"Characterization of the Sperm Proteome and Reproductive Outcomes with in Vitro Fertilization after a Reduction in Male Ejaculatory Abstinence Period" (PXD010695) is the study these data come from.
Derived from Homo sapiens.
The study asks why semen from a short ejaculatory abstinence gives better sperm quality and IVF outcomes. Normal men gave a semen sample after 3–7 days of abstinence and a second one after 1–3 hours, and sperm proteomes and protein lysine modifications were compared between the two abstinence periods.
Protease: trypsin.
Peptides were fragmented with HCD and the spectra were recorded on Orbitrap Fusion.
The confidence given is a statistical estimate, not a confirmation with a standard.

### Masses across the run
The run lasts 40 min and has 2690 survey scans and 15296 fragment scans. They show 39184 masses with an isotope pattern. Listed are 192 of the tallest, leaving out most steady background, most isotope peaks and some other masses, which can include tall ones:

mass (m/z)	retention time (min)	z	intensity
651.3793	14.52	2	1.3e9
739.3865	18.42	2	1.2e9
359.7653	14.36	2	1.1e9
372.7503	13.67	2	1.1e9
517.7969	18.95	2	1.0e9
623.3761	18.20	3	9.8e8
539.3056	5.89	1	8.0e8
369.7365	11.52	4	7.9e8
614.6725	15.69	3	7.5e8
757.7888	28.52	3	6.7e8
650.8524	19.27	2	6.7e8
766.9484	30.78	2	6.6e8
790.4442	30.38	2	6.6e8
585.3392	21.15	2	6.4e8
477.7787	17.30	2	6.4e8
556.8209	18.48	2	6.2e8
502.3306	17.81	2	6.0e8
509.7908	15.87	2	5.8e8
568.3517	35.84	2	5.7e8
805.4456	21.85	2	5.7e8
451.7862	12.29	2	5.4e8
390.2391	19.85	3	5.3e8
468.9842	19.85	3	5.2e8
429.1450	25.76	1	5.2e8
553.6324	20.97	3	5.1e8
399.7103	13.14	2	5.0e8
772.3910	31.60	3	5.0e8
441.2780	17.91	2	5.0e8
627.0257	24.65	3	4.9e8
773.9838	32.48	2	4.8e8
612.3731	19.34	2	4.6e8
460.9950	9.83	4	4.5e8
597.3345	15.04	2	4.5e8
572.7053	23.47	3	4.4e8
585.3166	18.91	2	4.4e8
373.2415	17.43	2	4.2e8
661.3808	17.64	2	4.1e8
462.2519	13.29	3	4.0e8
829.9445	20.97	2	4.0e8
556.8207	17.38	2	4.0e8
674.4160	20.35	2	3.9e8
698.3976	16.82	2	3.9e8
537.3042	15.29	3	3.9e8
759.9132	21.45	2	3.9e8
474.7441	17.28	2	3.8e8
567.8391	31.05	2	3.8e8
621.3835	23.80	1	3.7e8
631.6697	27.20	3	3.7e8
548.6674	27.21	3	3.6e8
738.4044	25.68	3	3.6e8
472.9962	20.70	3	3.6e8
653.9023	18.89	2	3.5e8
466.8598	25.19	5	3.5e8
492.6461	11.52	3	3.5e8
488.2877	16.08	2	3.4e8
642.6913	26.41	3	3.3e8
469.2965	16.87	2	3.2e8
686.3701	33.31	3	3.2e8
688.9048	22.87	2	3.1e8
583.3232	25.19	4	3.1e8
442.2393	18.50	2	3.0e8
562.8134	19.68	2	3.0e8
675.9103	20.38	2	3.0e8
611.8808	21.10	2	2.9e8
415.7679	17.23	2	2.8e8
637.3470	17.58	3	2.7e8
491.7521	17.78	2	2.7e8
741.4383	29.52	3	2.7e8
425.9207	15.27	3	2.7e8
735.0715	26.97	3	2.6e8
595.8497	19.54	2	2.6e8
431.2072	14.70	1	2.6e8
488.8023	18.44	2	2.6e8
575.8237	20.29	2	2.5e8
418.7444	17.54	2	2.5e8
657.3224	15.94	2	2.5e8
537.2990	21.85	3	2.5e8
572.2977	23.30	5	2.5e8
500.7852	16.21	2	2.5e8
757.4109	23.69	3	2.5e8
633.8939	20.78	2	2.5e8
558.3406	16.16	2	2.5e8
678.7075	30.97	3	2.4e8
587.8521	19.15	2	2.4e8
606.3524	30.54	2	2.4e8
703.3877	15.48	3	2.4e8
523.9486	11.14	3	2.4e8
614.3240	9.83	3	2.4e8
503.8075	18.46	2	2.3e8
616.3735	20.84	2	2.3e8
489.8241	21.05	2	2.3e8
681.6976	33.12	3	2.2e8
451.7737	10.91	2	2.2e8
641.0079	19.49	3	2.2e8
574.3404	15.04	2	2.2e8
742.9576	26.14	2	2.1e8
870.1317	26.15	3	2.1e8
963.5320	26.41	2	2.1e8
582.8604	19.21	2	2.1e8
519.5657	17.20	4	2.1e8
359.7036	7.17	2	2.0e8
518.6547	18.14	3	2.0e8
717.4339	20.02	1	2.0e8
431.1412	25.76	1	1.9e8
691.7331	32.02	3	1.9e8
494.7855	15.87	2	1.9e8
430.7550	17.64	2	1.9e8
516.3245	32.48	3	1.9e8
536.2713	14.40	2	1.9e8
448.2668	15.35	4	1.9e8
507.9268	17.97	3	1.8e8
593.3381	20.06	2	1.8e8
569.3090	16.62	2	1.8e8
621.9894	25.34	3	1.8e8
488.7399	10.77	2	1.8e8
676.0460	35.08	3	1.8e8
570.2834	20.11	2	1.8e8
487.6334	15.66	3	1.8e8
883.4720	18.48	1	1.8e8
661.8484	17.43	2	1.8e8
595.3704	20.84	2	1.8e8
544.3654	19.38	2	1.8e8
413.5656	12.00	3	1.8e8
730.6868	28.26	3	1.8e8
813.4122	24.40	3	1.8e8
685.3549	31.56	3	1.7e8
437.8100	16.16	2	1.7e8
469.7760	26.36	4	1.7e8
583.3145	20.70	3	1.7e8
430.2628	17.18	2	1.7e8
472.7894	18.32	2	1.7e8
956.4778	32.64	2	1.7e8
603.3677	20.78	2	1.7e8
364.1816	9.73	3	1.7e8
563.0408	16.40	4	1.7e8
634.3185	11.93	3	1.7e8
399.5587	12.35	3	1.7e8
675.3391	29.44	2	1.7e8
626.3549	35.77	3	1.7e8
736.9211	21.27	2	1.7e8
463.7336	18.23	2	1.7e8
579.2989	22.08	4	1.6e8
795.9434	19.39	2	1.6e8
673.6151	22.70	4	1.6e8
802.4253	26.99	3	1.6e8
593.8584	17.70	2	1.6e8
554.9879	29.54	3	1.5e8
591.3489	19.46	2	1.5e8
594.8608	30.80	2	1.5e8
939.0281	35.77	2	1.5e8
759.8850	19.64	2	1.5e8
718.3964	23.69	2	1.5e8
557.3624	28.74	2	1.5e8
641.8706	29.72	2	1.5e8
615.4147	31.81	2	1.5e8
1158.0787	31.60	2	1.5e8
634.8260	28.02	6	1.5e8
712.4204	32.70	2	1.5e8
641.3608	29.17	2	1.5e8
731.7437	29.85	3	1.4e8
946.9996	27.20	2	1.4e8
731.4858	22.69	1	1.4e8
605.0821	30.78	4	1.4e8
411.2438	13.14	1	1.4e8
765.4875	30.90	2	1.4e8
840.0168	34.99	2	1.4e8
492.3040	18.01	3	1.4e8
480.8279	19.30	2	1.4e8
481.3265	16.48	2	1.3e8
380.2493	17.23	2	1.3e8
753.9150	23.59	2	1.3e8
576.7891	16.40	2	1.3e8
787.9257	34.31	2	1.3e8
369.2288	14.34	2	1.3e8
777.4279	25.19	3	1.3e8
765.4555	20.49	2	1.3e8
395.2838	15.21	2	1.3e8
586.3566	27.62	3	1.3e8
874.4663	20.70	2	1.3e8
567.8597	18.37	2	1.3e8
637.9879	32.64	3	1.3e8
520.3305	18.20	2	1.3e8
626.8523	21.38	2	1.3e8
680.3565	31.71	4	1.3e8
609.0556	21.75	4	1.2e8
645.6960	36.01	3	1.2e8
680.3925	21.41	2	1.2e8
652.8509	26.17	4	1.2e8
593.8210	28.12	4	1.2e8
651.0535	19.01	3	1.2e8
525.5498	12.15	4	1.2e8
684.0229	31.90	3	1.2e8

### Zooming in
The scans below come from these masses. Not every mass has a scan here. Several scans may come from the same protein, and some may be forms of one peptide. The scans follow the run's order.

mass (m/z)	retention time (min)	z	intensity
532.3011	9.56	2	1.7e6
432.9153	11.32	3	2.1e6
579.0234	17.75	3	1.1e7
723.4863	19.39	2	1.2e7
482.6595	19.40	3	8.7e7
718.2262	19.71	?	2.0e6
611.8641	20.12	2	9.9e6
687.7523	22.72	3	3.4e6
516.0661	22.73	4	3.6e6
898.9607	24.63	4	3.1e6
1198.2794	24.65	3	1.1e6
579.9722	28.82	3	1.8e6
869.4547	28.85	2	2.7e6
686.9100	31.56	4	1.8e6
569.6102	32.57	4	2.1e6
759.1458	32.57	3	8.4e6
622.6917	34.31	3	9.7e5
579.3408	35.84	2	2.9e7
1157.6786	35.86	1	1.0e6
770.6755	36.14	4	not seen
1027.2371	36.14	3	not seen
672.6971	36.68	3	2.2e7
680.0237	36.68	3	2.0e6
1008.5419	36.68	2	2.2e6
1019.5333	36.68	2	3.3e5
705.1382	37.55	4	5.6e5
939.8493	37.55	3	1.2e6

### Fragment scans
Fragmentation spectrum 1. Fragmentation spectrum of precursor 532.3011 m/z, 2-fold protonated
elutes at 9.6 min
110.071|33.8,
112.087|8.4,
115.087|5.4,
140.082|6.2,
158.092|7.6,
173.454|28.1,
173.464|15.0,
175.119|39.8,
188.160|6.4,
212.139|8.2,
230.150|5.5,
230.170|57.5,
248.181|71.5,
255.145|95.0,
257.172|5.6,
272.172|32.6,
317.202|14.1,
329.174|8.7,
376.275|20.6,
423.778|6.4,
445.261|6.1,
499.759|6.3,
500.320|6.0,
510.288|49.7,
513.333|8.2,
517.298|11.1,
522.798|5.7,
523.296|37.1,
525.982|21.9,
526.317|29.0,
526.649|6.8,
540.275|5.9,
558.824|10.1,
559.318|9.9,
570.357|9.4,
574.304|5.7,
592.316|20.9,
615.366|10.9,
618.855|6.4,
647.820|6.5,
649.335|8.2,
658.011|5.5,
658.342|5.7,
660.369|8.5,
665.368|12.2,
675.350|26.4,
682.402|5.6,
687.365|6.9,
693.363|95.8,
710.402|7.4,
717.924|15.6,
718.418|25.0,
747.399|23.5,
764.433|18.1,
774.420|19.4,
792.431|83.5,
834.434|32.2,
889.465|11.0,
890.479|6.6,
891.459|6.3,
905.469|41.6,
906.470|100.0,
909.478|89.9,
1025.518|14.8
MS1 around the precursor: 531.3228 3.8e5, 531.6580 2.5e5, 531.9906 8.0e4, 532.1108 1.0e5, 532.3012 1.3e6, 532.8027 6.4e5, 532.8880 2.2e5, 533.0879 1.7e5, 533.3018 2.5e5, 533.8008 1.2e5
Fragment assignments: y1 +R = 175.12, y2 +P = 272.17, y5 +LSS = 559.32, y7 +TS = 747.40, b1 +[+229.1629]-S = 317.20, b6 = 792.43, y1-17 = 158.09, y2-17 = 255.15, b6-18 = 774.42, a6 = 764.43, parent-18^2 = 523.30, R-17 immonium = 112.09, tag ion = 230.17
Ranking:
1) [+229.1629]-STSLSSPR (low, 45%)
2) anything else (low, 55%)

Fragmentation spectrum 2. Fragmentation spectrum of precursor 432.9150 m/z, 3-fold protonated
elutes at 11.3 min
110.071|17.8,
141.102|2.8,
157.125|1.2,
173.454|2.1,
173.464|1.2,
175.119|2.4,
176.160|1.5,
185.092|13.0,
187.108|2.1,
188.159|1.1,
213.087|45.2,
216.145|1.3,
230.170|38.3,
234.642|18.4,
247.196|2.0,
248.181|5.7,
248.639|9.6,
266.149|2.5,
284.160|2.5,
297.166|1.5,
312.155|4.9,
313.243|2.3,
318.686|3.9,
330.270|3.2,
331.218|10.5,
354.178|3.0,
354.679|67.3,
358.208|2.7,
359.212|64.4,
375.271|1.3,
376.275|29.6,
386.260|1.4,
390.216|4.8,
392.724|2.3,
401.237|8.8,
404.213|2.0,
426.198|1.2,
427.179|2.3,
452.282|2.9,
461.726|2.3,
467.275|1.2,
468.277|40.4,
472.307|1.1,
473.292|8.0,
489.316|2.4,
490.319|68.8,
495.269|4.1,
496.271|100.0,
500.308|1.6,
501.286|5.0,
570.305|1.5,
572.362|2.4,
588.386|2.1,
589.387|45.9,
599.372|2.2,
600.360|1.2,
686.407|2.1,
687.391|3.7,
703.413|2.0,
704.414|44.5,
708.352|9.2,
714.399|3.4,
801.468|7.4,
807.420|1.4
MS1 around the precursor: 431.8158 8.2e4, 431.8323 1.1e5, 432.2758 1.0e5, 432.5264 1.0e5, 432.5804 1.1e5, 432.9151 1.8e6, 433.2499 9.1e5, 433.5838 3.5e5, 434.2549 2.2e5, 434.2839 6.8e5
Fragment assignments: y1 +K[+229.1629] = 376.28, y2 +N = 490.32, y3 +V = 589.39, y4 +D = 704.41, y5 +P = 801.47, y5^2 = 401.24, b1 +[+229.1629]-E = 359.21, b2 +H = 496.27, b2^2 = 248.64, b3^2 +P = 297.17, b4 +D = 708.35, b4^2 = 354.68, b5 +V = 807.42, b5^2 = 404.21, y2-18 = 472.31, y2-17 = 473.29, y3-17 = 572.36, y4-18 = 686.41, y4-17 = 687.39, y5-17^2 = 392.72, a1 = 331.22, a2 = 468.28, int. PD-28 = 185.09, int. PD = 213.09, int. PDV = 312.16, int. PDVN = 426.20, H immonium = 110.07, tag ion = 230.17
Ranking:
1) [+229.1629]-EHPDVNK[+229.1629] (very high, 99%)

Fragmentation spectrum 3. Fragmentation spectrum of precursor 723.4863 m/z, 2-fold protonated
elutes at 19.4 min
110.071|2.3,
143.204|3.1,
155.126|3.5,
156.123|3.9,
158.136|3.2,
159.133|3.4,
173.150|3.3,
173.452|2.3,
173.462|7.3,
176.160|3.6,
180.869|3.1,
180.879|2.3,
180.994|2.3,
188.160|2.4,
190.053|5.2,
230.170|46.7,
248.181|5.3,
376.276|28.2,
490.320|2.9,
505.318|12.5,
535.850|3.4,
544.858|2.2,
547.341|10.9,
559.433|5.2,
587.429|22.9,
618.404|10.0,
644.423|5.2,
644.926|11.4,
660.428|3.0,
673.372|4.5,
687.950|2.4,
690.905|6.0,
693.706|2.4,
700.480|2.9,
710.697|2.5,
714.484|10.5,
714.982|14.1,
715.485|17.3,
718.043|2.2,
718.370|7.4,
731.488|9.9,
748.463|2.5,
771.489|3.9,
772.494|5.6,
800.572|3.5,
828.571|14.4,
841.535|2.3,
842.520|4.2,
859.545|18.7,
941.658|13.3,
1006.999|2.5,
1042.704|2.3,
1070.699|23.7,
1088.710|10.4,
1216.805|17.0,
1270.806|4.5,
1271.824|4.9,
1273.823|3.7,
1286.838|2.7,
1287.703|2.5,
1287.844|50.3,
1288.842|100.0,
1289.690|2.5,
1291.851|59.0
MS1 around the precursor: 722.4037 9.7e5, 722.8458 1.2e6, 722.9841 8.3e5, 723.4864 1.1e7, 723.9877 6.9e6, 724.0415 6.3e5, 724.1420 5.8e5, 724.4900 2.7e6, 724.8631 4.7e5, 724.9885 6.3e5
Fragment assignments: y1 +K[+229.1629] = 376.28, y2 +E = 505.32, y3 +L = 618.40, y4 +L = 731.49, y6 +AG = 859.55, b1 +[+229.1629]-K[+229.1629] = 587.43, b3 +AG = 715.49, b4 +L = 828.57, b5 +L = 941.66, b6 +E = 1070.70, b6^2 = 535.85, y5-17 = 771.49, y6-18 = 841.54, y6-17 = 842.52, a1 = 559.43, a4 = 800.57, a6 = 1042.70, parent-18^2 = 714.48, tag ion = 230.17, parent-18^2 13C = 714.98
Ranking:
1) [+229.1629]-K[+229.1629]AGLLEK[+229.1629] (high, 95%)

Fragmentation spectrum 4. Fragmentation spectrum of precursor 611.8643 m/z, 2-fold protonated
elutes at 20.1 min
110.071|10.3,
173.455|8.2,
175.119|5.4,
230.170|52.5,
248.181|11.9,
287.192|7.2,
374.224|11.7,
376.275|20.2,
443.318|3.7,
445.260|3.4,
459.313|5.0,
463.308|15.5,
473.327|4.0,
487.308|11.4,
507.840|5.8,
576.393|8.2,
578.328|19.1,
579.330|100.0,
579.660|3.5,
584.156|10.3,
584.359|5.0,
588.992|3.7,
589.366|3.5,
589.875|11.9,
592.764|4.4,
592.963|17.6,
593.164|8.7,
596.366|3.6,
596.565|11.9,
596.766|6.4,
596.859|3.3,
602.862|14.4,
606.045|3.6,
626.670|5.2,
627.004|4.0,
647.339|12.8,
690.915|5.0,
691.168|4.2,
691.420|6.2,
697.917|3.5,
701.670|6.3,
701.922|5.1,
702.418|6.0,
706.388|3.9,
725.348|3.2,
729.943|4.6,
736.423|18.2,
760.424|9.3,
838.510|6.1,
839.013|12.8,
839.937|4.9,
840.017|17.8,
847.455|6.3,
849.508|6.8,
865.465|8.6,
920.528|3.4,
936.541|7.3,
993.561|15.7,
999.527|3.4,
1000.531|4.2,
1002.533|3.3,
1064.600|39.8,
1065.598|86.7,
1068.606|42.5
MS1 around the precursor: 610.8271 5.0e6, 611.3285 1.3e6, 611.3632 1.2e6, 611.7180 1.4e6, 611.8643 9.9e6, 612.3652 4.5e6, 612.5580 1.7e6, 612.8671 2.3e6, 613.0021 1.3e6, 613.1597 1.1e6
Fragment assignments: y1 +K[+229.1629] = 376.28, y2 +S = 463.31, y3 +L = 576.39, y4 +C[+57.0215] = 736.42, y5 +I = 849.51, y6 +S = 936.54, b1 +[+229.1629]-G = 287.19, b2 +S = 374.22, b3 +I = 487.31, b4 +C[+57.0215] = 647.34, b5 +L = 760.42, b6 +S = 847.46, a3 = 459.31, parent-18^2 = 602.86, tag ion = 230.17
Ranking:
1) [+229.1629]-GSIC[+57.0215]LSK[+229.1629] (very high, 99%)

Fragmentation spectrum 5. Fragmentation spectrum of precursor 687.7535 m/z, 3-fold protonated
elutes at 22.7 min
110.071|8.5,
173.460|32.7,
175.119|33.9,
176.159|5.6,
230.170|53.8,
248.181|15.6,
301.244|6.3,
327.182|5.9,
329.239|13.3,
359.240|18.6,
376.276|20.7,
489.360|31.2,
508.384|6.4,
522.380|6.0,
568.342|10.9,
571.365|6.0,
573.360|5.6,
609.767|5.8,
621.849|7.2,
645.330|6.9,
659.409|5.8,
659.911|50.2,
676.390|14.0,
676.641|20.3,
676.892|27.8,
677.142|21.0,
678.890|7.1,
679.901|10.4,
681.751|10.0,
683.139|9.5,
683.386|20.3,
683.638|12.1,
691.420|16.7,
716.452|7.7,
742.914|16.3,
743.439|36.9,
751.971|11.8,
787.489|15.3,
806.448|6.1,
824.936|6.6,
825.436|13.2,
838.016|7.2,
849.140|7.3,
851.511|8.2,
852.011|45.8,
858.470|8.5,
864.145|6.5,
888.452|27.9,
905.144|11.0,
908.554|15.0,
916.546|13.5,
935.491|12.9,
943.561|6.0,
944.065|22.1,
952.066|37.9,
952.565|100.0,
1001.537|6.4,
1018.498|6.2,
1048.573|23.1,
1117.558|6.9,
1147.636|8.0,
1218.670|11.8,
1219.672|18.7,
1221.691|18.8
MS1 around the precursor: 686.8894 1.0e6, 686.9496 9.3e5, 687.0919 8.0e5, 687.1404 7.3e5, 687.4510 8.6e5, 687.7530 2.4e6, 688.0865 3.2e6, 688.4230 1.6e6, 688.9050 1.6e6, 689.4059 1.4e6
Fragment assignments: y1 +R = 175.12, y3 +LA = 359.24, y7 = 743.44, y8 +D = 858.47, y9 +C[+57.0215] = 1018.50, y10 +V = 1117.56, b3^2 +[+229.1629]-K[+229.1629]K[+229.1629]V = 522.38, b5^2 +C[+57.0215]D = 659.91, b6^2 +I = 716.45, b7^2 +A = 751.97, b8^2 +A = 787.49, b9^2 +E = 852.01, b10^2 +L = 908.55, b11^2 +A = 944.07, parent-18^3 = 681.75, tag ion = 230.17
Ranking:
1) [+229.1629]-K[+229.1629]K[+229.1629]VC[+57.0215]DIAAELAR (very high, 99%)

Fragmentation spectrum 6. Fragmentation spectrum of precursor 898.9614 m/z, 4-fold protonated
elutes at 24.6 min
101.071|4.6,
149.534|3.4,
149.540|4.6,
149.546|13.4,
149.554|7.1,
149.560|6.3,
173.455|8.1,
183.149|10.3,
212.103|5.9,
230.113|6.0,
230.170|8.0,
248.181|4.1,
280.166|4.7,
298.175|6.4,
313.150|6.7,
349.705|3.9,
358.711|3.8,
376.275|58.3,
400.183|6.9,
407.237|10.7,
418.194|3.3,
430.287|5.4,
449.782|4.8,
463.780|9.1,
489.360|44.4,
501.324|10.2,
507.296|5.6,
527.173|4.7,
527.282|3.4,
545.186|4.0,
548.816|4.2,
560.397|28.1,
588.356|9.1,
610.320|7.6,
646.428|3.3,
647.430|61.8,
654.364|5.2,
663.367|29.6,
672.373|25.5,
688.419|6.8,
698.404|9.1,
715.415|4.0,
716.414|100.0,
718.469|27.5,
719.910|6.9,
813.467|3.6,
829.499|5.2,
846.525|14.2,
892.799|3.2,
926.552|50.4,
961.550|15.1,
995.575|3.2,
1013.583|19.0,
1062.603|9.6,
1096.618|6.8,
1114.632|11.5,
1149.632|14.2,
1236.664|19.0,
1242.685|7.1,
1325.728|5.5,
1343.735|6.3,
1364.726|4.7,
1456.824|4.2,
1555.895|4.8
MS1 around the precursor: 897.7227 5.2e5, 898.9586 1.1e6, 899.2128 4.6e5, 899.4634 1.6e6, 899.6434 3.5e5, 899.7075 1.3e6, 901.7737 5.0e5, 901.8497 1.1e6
Fragment assignments: y1 +K[+229.1629] = 376.28, y2 +I = 489.36, y3 +A = 560.40, y4 +S = 647.43, y5 +A = 718.47, y6 +Q = 846.53, y7 +D = 961.55, y8 +T = 1062.60, y9 +S = 1149.63, y10 +S = 1236.66, y11 +Q = 1364.73, b2 +[+229.1629]-TV = 430.29, b3 +A = 501.32, b4 +S = 588.36, b5 +Q = 716.41, b6 +P = 813.47, b7 +I = 926.55, b8 +S = 1013.58, b9 +T = 1114.63, b10 +Q = 1242.69, b11 +T = 1343.74, b12 +L = 1456.82, b13 +V = 1555.90, y6-17 = 829.50, y10-17^2 = 610.32, b5-18 = 698.40, b8-18 = 995.58, b9-18 = 1096.62, b11-18 = 1325.73, a5 = 688.42, int. TQ-18 = 212.10, int. TQ = 230.11, int. PIS-18 = 280.17, int. PIS = 298.18, int. SQP = 313.15, int. STQT = 418.19, int. PISTQ = 527.28, Q immonium = 101.07, tag ion = 230.17
Ranking:
1) [+229.1629]-TVASQPISTQTLVEGENDEQSSTDQASAIK[+229.1629] (very high, 99%)

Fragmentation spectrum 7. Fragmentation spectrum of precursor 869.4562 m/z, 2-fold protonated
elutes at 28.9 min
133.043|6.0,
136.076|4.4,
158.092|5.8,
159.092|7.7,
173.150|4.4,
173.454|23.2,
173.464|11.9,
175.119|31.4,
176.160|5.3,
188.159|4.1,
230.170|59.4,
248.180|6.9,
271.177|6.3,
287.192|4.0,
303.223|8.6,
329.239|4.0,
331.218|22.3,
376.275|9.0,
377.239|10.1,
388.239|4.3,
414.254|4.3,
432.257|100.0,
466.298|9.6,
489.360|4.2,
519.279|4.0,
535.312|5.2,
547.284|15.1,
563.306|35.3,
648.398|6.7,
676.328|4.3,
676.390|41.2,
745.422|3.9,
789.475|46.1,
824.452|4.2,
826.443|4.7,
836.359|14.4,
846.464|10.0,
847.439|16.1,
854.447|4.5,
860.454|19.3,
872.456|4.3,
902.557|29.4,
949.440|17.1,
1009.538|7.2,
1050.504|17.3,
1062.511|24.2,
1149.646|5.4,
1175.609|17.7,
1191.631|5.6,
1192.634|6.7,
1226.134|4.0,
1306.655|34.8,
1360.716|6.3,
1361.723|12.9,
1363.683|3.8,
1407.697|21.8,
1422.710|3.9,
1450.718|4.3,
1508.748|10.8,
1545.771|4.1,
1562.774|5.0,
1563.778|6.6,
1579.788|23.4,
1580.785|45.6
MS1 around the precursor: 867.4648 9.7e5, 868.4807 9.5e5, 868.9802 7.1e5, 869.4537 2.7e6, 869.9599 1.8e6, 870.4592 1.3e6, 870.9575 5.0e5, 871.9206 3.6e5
Fragment assignments: y1 +R = 175.12, y4 +GSL = 432.26, y5 +D = 547.28, y6 +E = 676.33, y7 +C[+57.0215] = 836.36, y8 +L = 949.44, y10 +IL = 1175.61, y12 +TM = 1407.70, b1 +[+229.1629]-T = 331.22, b3 +TM = 563.31, b4 +I = 676.39, b5 +L = 789.48, b6 +L = 902.56, b8 +C[+57.0215]E = 1191.63, b9 +D = 1306.66, b10 +G = 1363.68, b11 +S = 1450.72, y1-17 = 158.09, y2-17 = 271.18, b2-18 = 414.25, a1 = 303.22, a3 = 535.31, a4 = 648.40, a11 = 1422.71, parent-18^2 = 860.45, C(cam) immonium = 133.04, tag ion = 230.17, b8 13C = 1192.63
Ranking:
1) [+229.1629]-TTMILLC[+57.0215]EDGSLR (very high, 99%)

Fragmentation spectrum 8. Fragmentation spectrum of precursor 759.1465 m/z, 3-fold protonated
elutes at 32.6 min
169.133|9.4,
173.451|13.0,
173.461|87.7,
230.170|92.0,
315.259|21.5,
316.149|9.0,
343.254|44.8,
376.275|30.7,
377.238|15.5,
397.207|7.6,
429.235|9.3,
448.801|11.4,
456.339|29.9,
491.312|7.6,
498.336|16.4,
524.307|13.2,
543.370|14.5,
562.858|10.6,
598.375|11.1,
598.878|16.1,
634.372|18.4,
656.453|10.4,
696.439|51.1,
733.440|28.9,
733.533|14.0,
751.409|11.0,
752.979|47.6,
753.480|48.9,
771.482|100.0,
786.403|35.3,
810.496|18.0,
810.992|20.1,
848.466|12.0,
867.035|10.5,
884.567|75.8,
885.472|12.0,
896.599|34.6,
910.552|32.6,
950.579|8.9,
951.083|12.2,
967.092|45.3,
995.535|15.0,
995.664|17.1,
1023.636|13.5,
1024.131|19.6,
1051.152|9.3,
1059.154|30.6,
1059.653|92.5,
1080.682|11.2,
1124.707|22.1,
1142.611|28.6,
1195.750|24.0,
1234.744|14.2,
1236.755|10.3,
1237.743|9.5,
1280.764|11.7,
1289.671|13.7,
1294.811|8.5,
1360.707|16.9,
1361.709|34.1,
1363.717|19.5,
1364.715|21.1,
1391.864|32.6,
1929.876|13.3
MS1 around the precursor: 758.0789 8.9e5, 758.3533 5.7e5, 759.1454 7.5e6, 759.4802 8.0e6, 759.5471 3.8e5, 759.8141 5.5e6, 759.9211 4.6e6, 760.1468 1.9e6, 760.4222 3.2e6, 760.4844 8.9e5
Fragment assignments: y1 +K[+229.1629] = 376.28, y2 +K[+229.1629] = 733.53, y3 +Y = 896.60, y3^2 = 448.80, y4 +V = 995.66, y4^2 = 498.34, y5 +E = 1124.71, y5^2 = 562.86, y6 +A = 1195.75, y6^2 = 598.38, y7 +V = 1294.81, y8 +P = 1391.86, y8^2 = 696.44, y9^2 +L = 752.98, y10^2 +D = 810.50, y11^2 +L = 867.04, y12^2 +S = 910.55, y13^2 +I = 967.09, b1 +[+229.1629]-I = 343.25, b2 +I = 456.34, b3 +S = 543.37, b4 +L = 656.45, b5 +D = 771.48, b6 +L = 884.57, b8 +PV = 1080.68, b10 +AE = 1280.76, b13^2 +VYK[+229.1629] = 950.58, a1 = 315.26, int. SLD = 316.15, int. PVAE = 397.21, int. ISLD = 429.24, tag ion = 230.17, y6^2 13C = 598.88, y9^2 13C = 753.48, y10^2 13C = 810.99, b13^2 13C = 951.08
Ranking:
1) [+229.1629]-IISLDLPVAEVYK[+229.1629]K[+229.1629] (very high, 99%)
Likely interfering peptide: [+229.1629]-FFFDVGSNK[+229.1629], charge 2, m/z 759.92; its peaks: b2 = 524.31, y4 = 634.37, y5 = 733.44, b4 = 786.40, y6 = 848.47, b5 = 885.47, y7 = 995.54, y8 = 1142.61

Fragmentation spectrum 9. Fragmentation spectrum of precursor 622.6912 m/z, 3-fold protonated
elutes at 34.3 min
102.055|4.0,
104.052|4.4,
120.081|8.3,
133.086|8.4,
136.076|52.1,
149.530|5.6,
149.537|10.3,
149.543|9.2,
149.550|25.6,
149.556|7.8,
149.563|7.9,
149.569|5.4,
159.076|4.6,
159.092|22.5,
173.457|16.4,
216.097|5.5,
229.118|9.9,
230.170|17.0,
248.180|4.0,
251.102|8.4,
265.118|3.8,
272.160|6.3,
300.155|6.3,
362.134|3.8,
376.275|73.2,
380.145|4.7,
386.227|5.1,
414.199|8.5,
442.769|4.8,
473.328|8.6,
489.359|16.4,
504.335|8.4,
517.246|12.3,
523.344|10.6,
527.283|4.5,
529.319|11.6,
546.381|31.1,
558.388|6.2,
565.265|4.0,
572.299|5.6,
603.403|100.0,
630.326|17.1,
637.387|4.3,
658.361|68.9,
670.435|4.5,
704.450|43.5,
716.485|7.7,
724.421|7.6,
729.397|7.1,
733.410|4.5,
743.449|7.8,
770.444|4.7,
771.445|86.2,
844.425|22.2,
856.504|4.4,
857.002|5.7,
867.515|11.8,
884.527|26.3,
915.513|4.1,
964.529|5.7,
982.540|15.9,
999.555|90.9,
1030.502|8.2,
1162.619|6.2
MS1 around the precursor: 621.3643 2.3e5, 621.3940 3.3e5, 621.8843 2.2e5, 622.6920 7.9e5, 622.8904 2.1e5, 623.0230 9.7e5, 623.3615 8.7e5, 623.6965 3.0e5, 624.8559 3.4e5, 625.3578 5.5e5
Fragment assignments: y1 +K[+229.1629] = 376.28, y2 +L = 489.36, y3 +G = 546.38, y4 +G = 603.40, y5 +T = 704.45, y6 +Y = 867.52, y7 +D = 982.54, b3 +[+229.1629]-GLE = 529.32, b4 +E = 658.36, b5 +L = 771.45, b6 +I = 884.53, b7 +D = 999.56, b8 +Y = 1162.62, y7-18 = 964.53, a5 = 743.45, int. TG = 159.08, int. TGG = 216.10, int. ID = 229.12, int. YT = 265.12, int. DYT-18 = 362.13, int. DYT = 380.15, E immonium = 102.06, Y immonium = 136.08, tag ion = 230.17
Ranking:
1) [+229.1629]-GLEELIDYTGGLK[+229.1629] (very high, 99%)

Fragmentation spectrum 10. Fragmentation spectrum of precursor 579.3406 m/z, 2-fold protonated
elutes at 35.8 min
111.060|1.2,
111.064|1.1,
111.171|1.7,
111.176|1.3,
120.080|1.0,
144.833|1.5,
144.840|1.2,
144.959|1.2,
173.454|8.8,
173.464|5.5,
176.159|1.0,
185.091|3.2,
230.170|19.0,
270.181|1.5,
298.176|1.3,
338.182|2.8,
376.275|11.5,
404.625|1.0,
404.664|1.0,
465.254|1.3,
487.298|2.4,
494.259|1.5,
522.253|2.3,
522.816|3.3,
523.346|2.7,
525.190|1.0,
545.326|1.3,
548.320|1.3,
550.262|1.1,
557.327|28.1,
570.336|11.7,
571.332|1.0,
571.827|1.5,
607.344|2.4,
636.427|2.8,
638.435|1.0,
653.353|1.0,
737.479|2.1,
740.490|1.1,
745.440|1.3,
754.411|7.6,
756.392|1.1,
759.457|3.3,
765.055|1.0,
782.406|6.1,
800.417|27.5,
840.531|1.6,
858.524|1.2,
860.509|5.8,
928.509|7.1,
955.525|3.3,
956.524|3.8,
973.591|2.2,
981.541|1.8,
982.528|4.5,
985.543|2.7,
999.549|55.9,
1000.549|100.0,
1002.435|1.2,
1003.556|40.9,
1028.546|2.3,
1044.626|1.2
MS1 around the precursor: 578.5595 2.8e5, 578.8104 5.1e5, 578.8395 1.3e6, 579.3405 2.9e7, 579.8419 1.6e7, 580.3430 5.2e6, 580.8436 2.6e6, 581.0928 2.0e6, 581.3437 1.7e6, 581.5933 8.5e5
Fragment assignments: y1 +K[+229.1629] = 376.28, y6 = 860.51, y7 +I = 973.59, y7^2 = 487.30, y8 +A = 1044.63, y8^2 = 522.82, b2 +[+42.0106]-AA = 185.09, b3 +I = 298.18, b8 = 782.41, a3 = 270.18, a8 = 754.41, parent-18^2 = 570.34, tag ion = 230.17
Ranking:
1) [+42.0106]-AAIQDGLAK[+229.1629] (high, 90%)

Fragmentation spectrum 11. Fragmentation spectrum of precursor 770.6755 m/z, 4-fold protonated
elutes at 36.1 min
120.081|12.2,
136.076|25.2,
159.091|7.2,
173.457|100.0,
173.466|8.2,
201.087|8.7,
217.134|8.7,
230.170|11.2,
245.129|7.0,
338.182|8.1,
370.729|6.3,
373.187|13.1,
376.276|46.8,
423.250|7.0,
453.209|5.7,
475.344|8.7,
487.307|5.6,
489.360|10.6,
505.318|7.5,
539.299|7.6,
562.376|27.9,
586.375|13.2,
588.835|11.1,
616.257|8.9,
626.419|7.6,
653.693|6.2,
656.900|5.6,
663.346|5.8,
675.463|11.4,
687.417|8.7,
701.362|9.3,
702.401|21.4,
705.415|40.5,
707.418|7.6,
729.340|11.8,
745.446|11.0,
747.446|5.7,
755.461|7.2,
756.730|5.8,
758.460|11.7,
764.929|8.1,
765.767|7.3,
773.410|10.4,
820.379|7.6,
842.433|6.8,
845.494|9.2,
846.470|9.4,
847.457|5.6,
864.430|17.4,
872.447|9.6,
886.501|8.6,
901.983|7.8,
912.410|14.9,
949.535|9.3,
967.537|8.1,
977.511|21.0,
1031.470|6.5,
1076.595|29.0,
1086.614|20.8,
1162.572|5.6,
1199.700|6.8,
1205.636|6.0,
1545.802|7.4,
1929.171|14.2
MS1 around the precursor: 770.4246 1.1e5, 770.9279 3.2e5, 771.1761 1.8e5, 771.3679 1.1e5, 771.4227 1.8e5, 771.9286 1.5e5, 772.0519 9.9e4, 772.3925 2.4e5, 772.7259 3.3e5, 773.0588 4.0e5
Fragment assignments: y1 +K[+229.1629] = 376.28, y2 +L = 489.36, y3 +H = 626.42, y4 +E = 755.46, y5 +M = 886.50, y7 +SL = 1086.61, y8 +I = 1199.70, y9^2 +L = 656.90, y10^2 +T = 707.42, y11^2 +D = 764.93, y12^2 +Y = 846.47, b3 +[+229.1629]-ASV = 487.31, b4 +V = 586.38, b5 +T = 687.42, b6 +A = 758.46, b7 +S = 845.49, y13-17^2 = 901.98, Y immonium = 136.08, tag ion = 230.17
Ranking:
1) [+229.1629]-ASVVTASSGSALQYDTLISLMEHLK[+229.1629] (very high, 99%)
Likely interfering peptide: [+229.1629]-ASPFLLQYIQEEIPDYR, charge 3, m/z 771.08; its peaks: y2 = 338.18, y3 = 453.21, y5 = 663.35, b5 = 745.45, y9 = 1162.57

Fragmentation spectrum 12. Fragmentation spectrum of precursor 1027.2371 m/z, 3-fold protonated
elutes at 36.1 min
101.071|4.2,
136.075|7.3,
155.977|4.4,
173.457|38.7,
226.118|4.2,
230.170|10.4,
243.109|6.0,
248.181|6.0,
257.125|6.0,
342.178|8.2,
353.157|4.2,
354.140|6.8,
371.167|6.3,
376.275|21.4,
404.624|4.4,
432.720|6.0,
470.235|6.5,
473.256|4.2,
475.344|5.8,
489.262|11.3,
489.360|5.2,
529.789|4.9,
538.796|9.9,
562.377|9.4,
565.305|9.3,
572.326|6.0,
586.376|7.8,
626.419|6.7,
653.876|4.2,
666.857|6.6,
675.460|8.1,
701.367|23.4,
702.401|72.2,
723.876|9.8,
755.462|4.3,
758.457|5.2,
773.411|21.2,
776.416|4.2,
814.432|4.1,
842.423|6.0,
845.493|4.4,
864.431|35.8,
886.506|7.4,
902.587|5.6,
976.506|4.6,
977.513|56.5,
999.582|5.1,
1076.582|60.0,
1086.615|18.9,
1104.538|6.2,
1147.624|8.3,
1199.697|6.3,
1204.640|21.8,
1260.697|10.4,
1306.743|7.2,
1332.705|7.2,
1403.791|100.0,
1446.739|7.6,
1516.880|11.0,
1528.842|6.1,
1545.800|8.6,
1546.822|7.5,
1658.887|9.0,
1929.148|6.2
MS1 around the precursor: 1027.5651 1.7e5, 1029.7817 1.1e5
The same neutral mass as scan 11, at another charge and at about the same time. Recurring here: scan 11's b7, y1, y2, y3, y4, y5, y7 and y8.
Fragment assignments: y1 +K[+229.1629] = 376.28, y2 +L = 489.36, y3 +H = 626.42, y4 +E = 755.46, y5 +M = 886.51, y6 +L = 999.58, y7 +S = 1086.62, y8 +I = 1199.70, y11 +DTL = 1528.84, b4 = 586.38, b6 +TA = 758.46, b7 +S = 845.49, b10 +SGS = 1076.58, b11 +A = 1147.62, b12 +L = 1260.70, Q immonium = 101.07, Y immonium = 136.08, tag ion = 230.17
Ranking:
1) [+229.1629]-ASVVTASSGSALQYDTLISLMEHLK[+229.1629] (high, 90%)

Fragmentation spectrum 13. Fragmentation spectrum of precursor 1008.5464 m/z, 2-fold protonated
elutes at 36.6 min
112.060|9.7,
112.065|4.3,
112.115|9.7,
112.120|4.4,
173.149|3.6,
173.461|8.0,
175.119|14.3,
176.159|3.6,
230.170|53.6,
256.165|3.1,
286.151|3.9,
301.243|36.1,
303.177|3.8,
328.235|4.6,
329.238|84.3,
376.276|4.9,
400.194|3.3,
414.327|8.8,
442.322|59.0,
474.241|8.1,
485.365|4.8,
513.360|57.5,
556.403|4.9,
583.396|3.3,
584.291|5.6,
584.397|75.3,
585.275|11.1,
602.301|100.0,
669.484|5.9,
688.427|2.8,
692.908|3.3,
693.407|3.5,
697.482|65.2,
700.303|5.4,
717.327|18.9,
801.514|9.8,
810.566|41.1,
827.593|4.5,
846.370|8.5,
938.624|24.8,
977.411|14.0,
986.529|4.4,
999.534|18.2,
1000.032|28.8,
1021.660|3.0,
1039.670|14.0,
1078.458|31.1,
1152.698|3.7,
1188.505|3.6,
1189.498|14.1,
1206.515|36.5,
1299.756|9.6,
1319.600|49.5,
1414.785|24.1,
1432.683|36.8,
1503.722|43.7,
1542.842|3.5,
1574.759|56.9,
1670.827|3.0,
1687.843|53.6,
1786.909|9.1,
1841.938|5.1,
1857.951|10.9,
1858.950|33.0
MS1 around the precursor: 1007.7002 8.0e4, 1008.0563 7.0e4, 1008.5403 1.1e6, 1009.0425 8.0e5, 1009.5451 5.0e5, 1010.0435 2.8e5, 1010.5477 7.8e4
Fragment assignments: y1 +R = 175.12, y2 +Q = 303.18, y4 +GN = 474.24, y5 +Q = 602.30, y6 +D = 717.33, y7 +E = 846.37, y8 +M = 977.41, y9 +T = 1078.46, y10 +Q = 1206.52, y11 +L = 1319.60, y12 +L = 1432.68, y13 +A = 1503.72, y14 +A = 1574.76, y15 +I = 1687.84, b1 +[+229.1629]-V = 329.24, b2 +I = 442.32, b3 +A = 513.36, b4 +A = 584.40, b5 +L = 697.48, b6 +L = 810.57, b7 +Q = 938.62, b8 +T = 1039.67, b10 +ME = 1299.76, b11 +D = 1414.79, b12 +Q = 1542.84, y2-17 = 286.15, y3-17 = 400.19, y5-17 = 585.28, y6-17 = 700.30, y10-18 = 1188.51, y10-17 = 1189.50, y15-17 = 1670.83, b8-18 = 1021.66, b9-18 = 1152.70, a1 = 301.24, a2 = 414.33, a3 = 485.37, a4 = 556.40, a5 = 669.48, parent-18^2 = 999.53, parent-17^2 = 1000.03, int. IAA = 256.17, tag ion = 230.17
Ranking:
1) [+229.1629]-VIAALLQTMEDQGNQR (high, 90%)

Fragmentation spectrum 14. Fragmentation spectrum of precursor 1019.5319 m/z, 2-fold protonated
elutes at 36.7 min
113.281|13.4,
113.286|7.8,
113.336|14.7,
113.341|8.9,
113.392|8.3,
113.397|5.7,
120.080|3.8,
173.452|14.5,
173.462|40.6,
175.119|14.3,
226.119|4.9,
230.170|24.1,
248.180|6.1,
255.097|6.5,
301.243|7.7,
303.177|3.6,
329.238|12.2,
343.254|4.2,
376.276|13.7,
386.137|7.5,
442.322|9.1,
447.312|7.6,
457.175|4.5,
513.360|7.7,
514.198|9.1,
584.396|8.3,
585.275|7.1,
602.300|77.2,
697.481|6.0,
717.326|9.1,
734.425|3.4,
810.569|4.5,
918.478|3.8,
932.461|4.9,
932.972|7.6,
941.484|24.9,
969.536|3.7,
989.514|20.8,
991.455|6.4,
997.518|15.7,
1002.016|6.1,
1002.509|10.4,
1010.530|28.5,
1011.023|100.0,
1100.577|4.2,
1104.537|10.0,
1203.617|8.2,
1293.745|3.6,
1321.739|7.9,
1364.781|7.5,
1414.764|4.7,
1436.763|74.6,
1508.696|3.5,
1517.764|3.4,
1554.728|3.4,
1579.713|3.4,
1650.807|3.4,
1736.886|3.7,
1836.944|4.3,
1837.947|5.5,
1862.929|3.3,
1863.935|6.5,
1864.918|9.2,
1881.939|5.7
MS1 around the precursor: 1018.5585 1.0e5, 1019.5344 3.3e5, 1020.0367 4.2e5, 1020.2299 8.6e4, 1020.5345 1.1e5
Compared with scan 13, this peptide measures about 21.97 Da heavier. Recurring here: scan 13's b3, b4, b5, b6, y1, y2, y5 and y6. Moved by the same mass: that scan's b10 to 1321.74, b11 to 1436.76.
Fragment assignments: y1 +R = 175.12, y2 +Q = 303.18, y5 +QGN = 602.30, y6 +D = 717.33, b1 +[+229.1629]-V = 329.24, b2 +I = 442.32, b3 +A = 513.36, b4 +A = 584.40, b5 +L = 697.48, b6 +L = 810.57, b10 = 1321.74, b11 +D = 1436.76, b15 = 1863.94, y5-17 = 585.28, y14-17 = 1579.71, a1 = 301.24, a10 = 1293.75, parent-18^2 = 1010.53, parent-17^2 = 1011.02, tag ion = 230.17
Ranking:
1) [+229.1629]-VIAALLQTMEDQGNQR with a sodium ion in place of a proton (+21.982 Da) (unlocalised) (high, 90%)

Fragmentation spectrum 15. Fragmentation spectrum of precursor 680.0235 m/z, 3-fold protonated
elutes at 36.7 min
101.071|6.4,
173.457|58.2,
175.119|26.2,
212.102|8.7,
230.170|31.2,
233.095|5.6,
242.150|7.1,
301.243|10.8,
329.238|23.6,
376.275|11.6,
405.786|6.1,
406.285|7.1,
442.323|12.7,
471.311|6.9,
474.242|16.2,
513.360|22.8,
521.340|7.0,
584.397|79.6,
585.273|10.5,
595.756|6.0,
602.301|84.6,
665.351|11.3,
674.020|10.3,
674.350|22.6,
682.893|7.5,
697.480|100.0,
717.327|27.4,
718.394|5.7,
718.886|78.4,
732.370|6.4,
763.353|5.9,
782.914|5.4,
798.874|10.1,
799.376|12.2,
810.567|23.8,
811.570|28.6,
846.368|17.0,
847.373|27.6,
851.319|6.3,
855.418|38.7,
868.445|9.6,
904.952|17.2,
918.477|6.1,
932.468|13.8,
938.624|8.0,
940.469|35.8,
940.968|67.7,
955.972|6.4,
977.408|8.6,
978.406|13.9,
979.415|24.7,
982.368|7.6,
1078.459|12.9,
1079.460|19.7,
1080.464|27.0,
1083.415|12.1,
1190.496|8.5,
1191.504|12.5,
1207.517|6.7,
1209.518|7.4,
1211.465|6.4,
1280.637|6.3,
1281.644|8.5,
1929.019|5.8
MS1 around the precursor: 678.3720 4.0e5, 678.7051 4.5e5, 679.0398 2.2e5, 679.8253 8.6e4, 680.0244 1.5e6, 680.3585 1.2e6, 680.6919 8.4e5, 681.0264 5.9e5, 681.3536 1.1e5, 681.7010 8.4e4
The same neutral mass and time as scan 14, whose b2, b3, b4, b5, b6, y5 and y6 recur. So this is probably the same peptide, although on its own this scan gives no match.
Fragment assignments: -
Ranking: no confident match

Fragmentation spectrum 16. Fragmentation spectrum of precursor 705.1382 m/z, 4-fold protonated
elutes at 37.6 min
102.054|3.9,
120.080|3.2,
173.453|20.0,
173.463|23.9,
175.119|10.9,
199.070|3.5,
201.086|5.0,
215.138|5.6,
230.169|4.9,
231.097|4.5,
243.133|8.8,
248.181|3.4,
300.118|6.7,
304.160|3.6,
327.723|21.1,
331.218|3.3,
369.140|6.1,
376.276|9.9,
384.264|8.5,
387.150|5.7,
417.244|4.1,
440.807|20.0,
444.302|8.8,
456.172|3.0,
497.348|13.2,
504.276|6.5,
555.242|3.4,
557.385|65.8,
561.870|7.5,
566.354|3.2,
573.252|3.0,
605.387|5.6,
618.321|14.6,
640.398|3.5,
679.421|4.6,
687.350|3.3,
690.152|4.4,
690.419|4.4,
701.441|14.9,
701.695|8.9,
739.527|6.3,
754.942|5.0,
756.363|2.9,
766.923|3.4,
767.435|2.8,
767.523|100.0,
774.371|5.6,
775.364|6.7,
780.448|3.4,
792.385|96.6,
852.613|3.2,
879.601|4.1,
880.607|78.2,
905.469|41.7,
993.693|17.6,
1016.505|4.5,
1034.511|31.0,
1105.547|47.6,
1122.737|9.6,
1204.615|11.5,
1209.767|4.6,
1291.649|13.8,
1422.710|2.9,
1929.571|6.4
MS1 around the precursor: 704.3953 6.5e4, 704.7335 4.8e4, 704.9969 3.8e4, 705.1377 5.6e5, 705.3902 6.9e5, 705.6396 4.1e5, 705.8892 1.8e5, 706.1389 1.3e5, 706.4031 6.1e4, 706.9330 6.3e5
Fragment assignments: y1 +R = 175.12, y2 +E = 304.16, y3 +L = 417.24, y4 +S = 504.28, y5 +N = 618.32, y7 +SS = 792.39, y8 +I = 905.47, y9 +E = 1034.51, y10 +A = 1105.55, y11 +V = 1204.62, y12 +S = 1291.65, b1 +[+229.1629]-T = 331.22, b2 +L = 444.30, b3 +L = 557.39, b5 +PL = 767.52, b6 +L = 880.61, b7 +L = 993.69, b8 +E = 1122.74, b9 +S = 1209.77, y7-18 = 774.37, y7-17 = 775.36, y9-18 = 1016.51, a5 = 739.53, a6 = 852.61, int. AE = 201.09, int. LE-28 = 215.14, int. TE = 231.10, int. LE = 243.13, int. PLLLE = 566.35, E immonium = 102.05, tag ion = 230.17
Ranking:
1) [+229.1629]-TLLPLLLESSTESVAEISSNSLER (very high, 99%)

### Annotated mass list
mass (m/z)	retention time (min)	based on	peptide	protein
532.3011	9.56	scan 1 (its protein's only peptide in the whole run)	[+229.1629]-STSLSSPR (only a guess)	TOPORS, if the peptide is right (rests on one peptide)
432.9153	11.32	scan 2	[+229.1629]-EHPDVNK[+229.1629]	UBR4
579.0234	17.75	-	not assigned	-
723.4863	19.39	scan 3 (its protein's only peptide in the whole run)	[+229.1629]-K[+229.1629]AGLLEK[+229.1629]	ARG1 (rests on one peptide)
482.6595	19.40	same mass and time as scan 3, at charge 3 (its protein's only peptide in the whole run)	[+229.1629]-K[+229.1629]AGLLEK[+229.1629]	ARG1 (rests on one peptide)
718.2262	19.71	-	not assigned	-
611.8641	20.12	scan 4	[+229.1629]-GSIC[+57.0215]LSK[+229.1629]	CERT1
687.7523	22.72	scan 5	[+229.1629]-K[+229.1629]K[+229.1629]VC[+57.0215]DIAAELAR	IPO5
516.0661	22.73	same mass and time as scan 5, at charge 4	[+229.1629]-K[+229.1629]K[+229.1629]VC[+57.0215]DIAAELAR	IPO5
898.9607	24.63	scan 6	[+229.1629]-TVASQPISTQTLVEGENDEQSSTDQASAIK[+229.1629]	UBR4
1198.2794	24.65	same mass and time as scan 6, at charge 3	[+229.1629]-TVASQPISTQTLVEGENDEQSSTDQASAIK[+229.1629]	UBR4
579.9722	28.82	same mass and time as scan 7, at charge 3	[+229.1629]-TTMILLC[+57.0215]EDGSLR	UBR4
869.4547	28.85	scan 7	[+229.1629]-TTMILLC[+57.0215]EDGSLR	UBR4
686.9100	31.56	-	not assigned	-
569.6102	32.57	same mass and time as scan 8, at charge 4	[+229.1629]-IISLDLPVAEVYK[+229.1629]K[+229.1629]	UBR4
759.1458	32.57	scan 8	[+229.1629]-IISLDLPVAEVYK[+229.1629]K[+229.1629]	UBR4
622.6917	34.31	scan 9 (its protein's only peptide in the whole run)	[+229.1629]-GLEELIDYTGGLK[+229.1629]	RMND5A (rests on one peptide)
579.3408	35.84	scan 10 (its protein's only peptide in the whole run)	[+42.0106]-AAIQDGLAK[+229.1629]	SCG3 (rests on one peptide)
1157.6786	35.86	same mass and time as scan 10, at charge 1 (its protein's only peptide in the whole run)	[+42.0106]-AAIQDGLAK[+229.1629]	SCG3 (rests on one peptide)
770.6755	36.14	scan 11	[+229.1629]-ASVVTASSGSALQYDTLISLMEHLK[+229.1629]	UBR4
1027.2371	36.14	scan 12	[+229.1629]-ASVVTASSGSALQYDTLISLMEHLK[+229.1629]	UBR4
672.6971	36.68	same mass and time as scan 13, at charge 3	[+229.1629]-VIAALLQTMEDQGNQR	IPO5
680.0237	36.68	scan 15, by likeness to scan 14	[+229.1629]-VIAALLQTMEDQGNQR and a sodium ion in place of a proton (+21.982 Da), position not fixed by the fragments	IPO5
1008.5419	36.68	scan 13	[+229.1629]-VIAALLQTMEDQGNQR	IPO5
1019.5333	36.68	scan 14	[+229.1629]-VIAALLQTMEDQGNQR, carrying a sodium ion in place of a proton (+21.982 Da) at an undetermined site	IPO5
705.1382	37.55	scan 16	[+229.1629]-TLLPLLLESSTESVAEISSNSLER	UBR4
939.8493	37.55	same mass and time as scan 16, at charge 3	[+229.1629]-TLLPLLLESSTESVAEISSNSLER	UBR4

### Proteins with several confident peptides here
- Scans 2, 6, 7, 8, 11, 12 and 16: 6 peptides of E3 ubiquitin-protein ligase UBR4 (UBR4, Q5T4S7). These scans cover residues 205-234, 1313-1336, 2228-2240, 3253-3277, 4414-4427 and 4773-4779 of its 5183 residues.
- Scans 5, 13 and 14: 2 peptides of Importin-5 (IPO5, O00410). These scans cover residues 107-118 and 442-457 of its 1097 residues.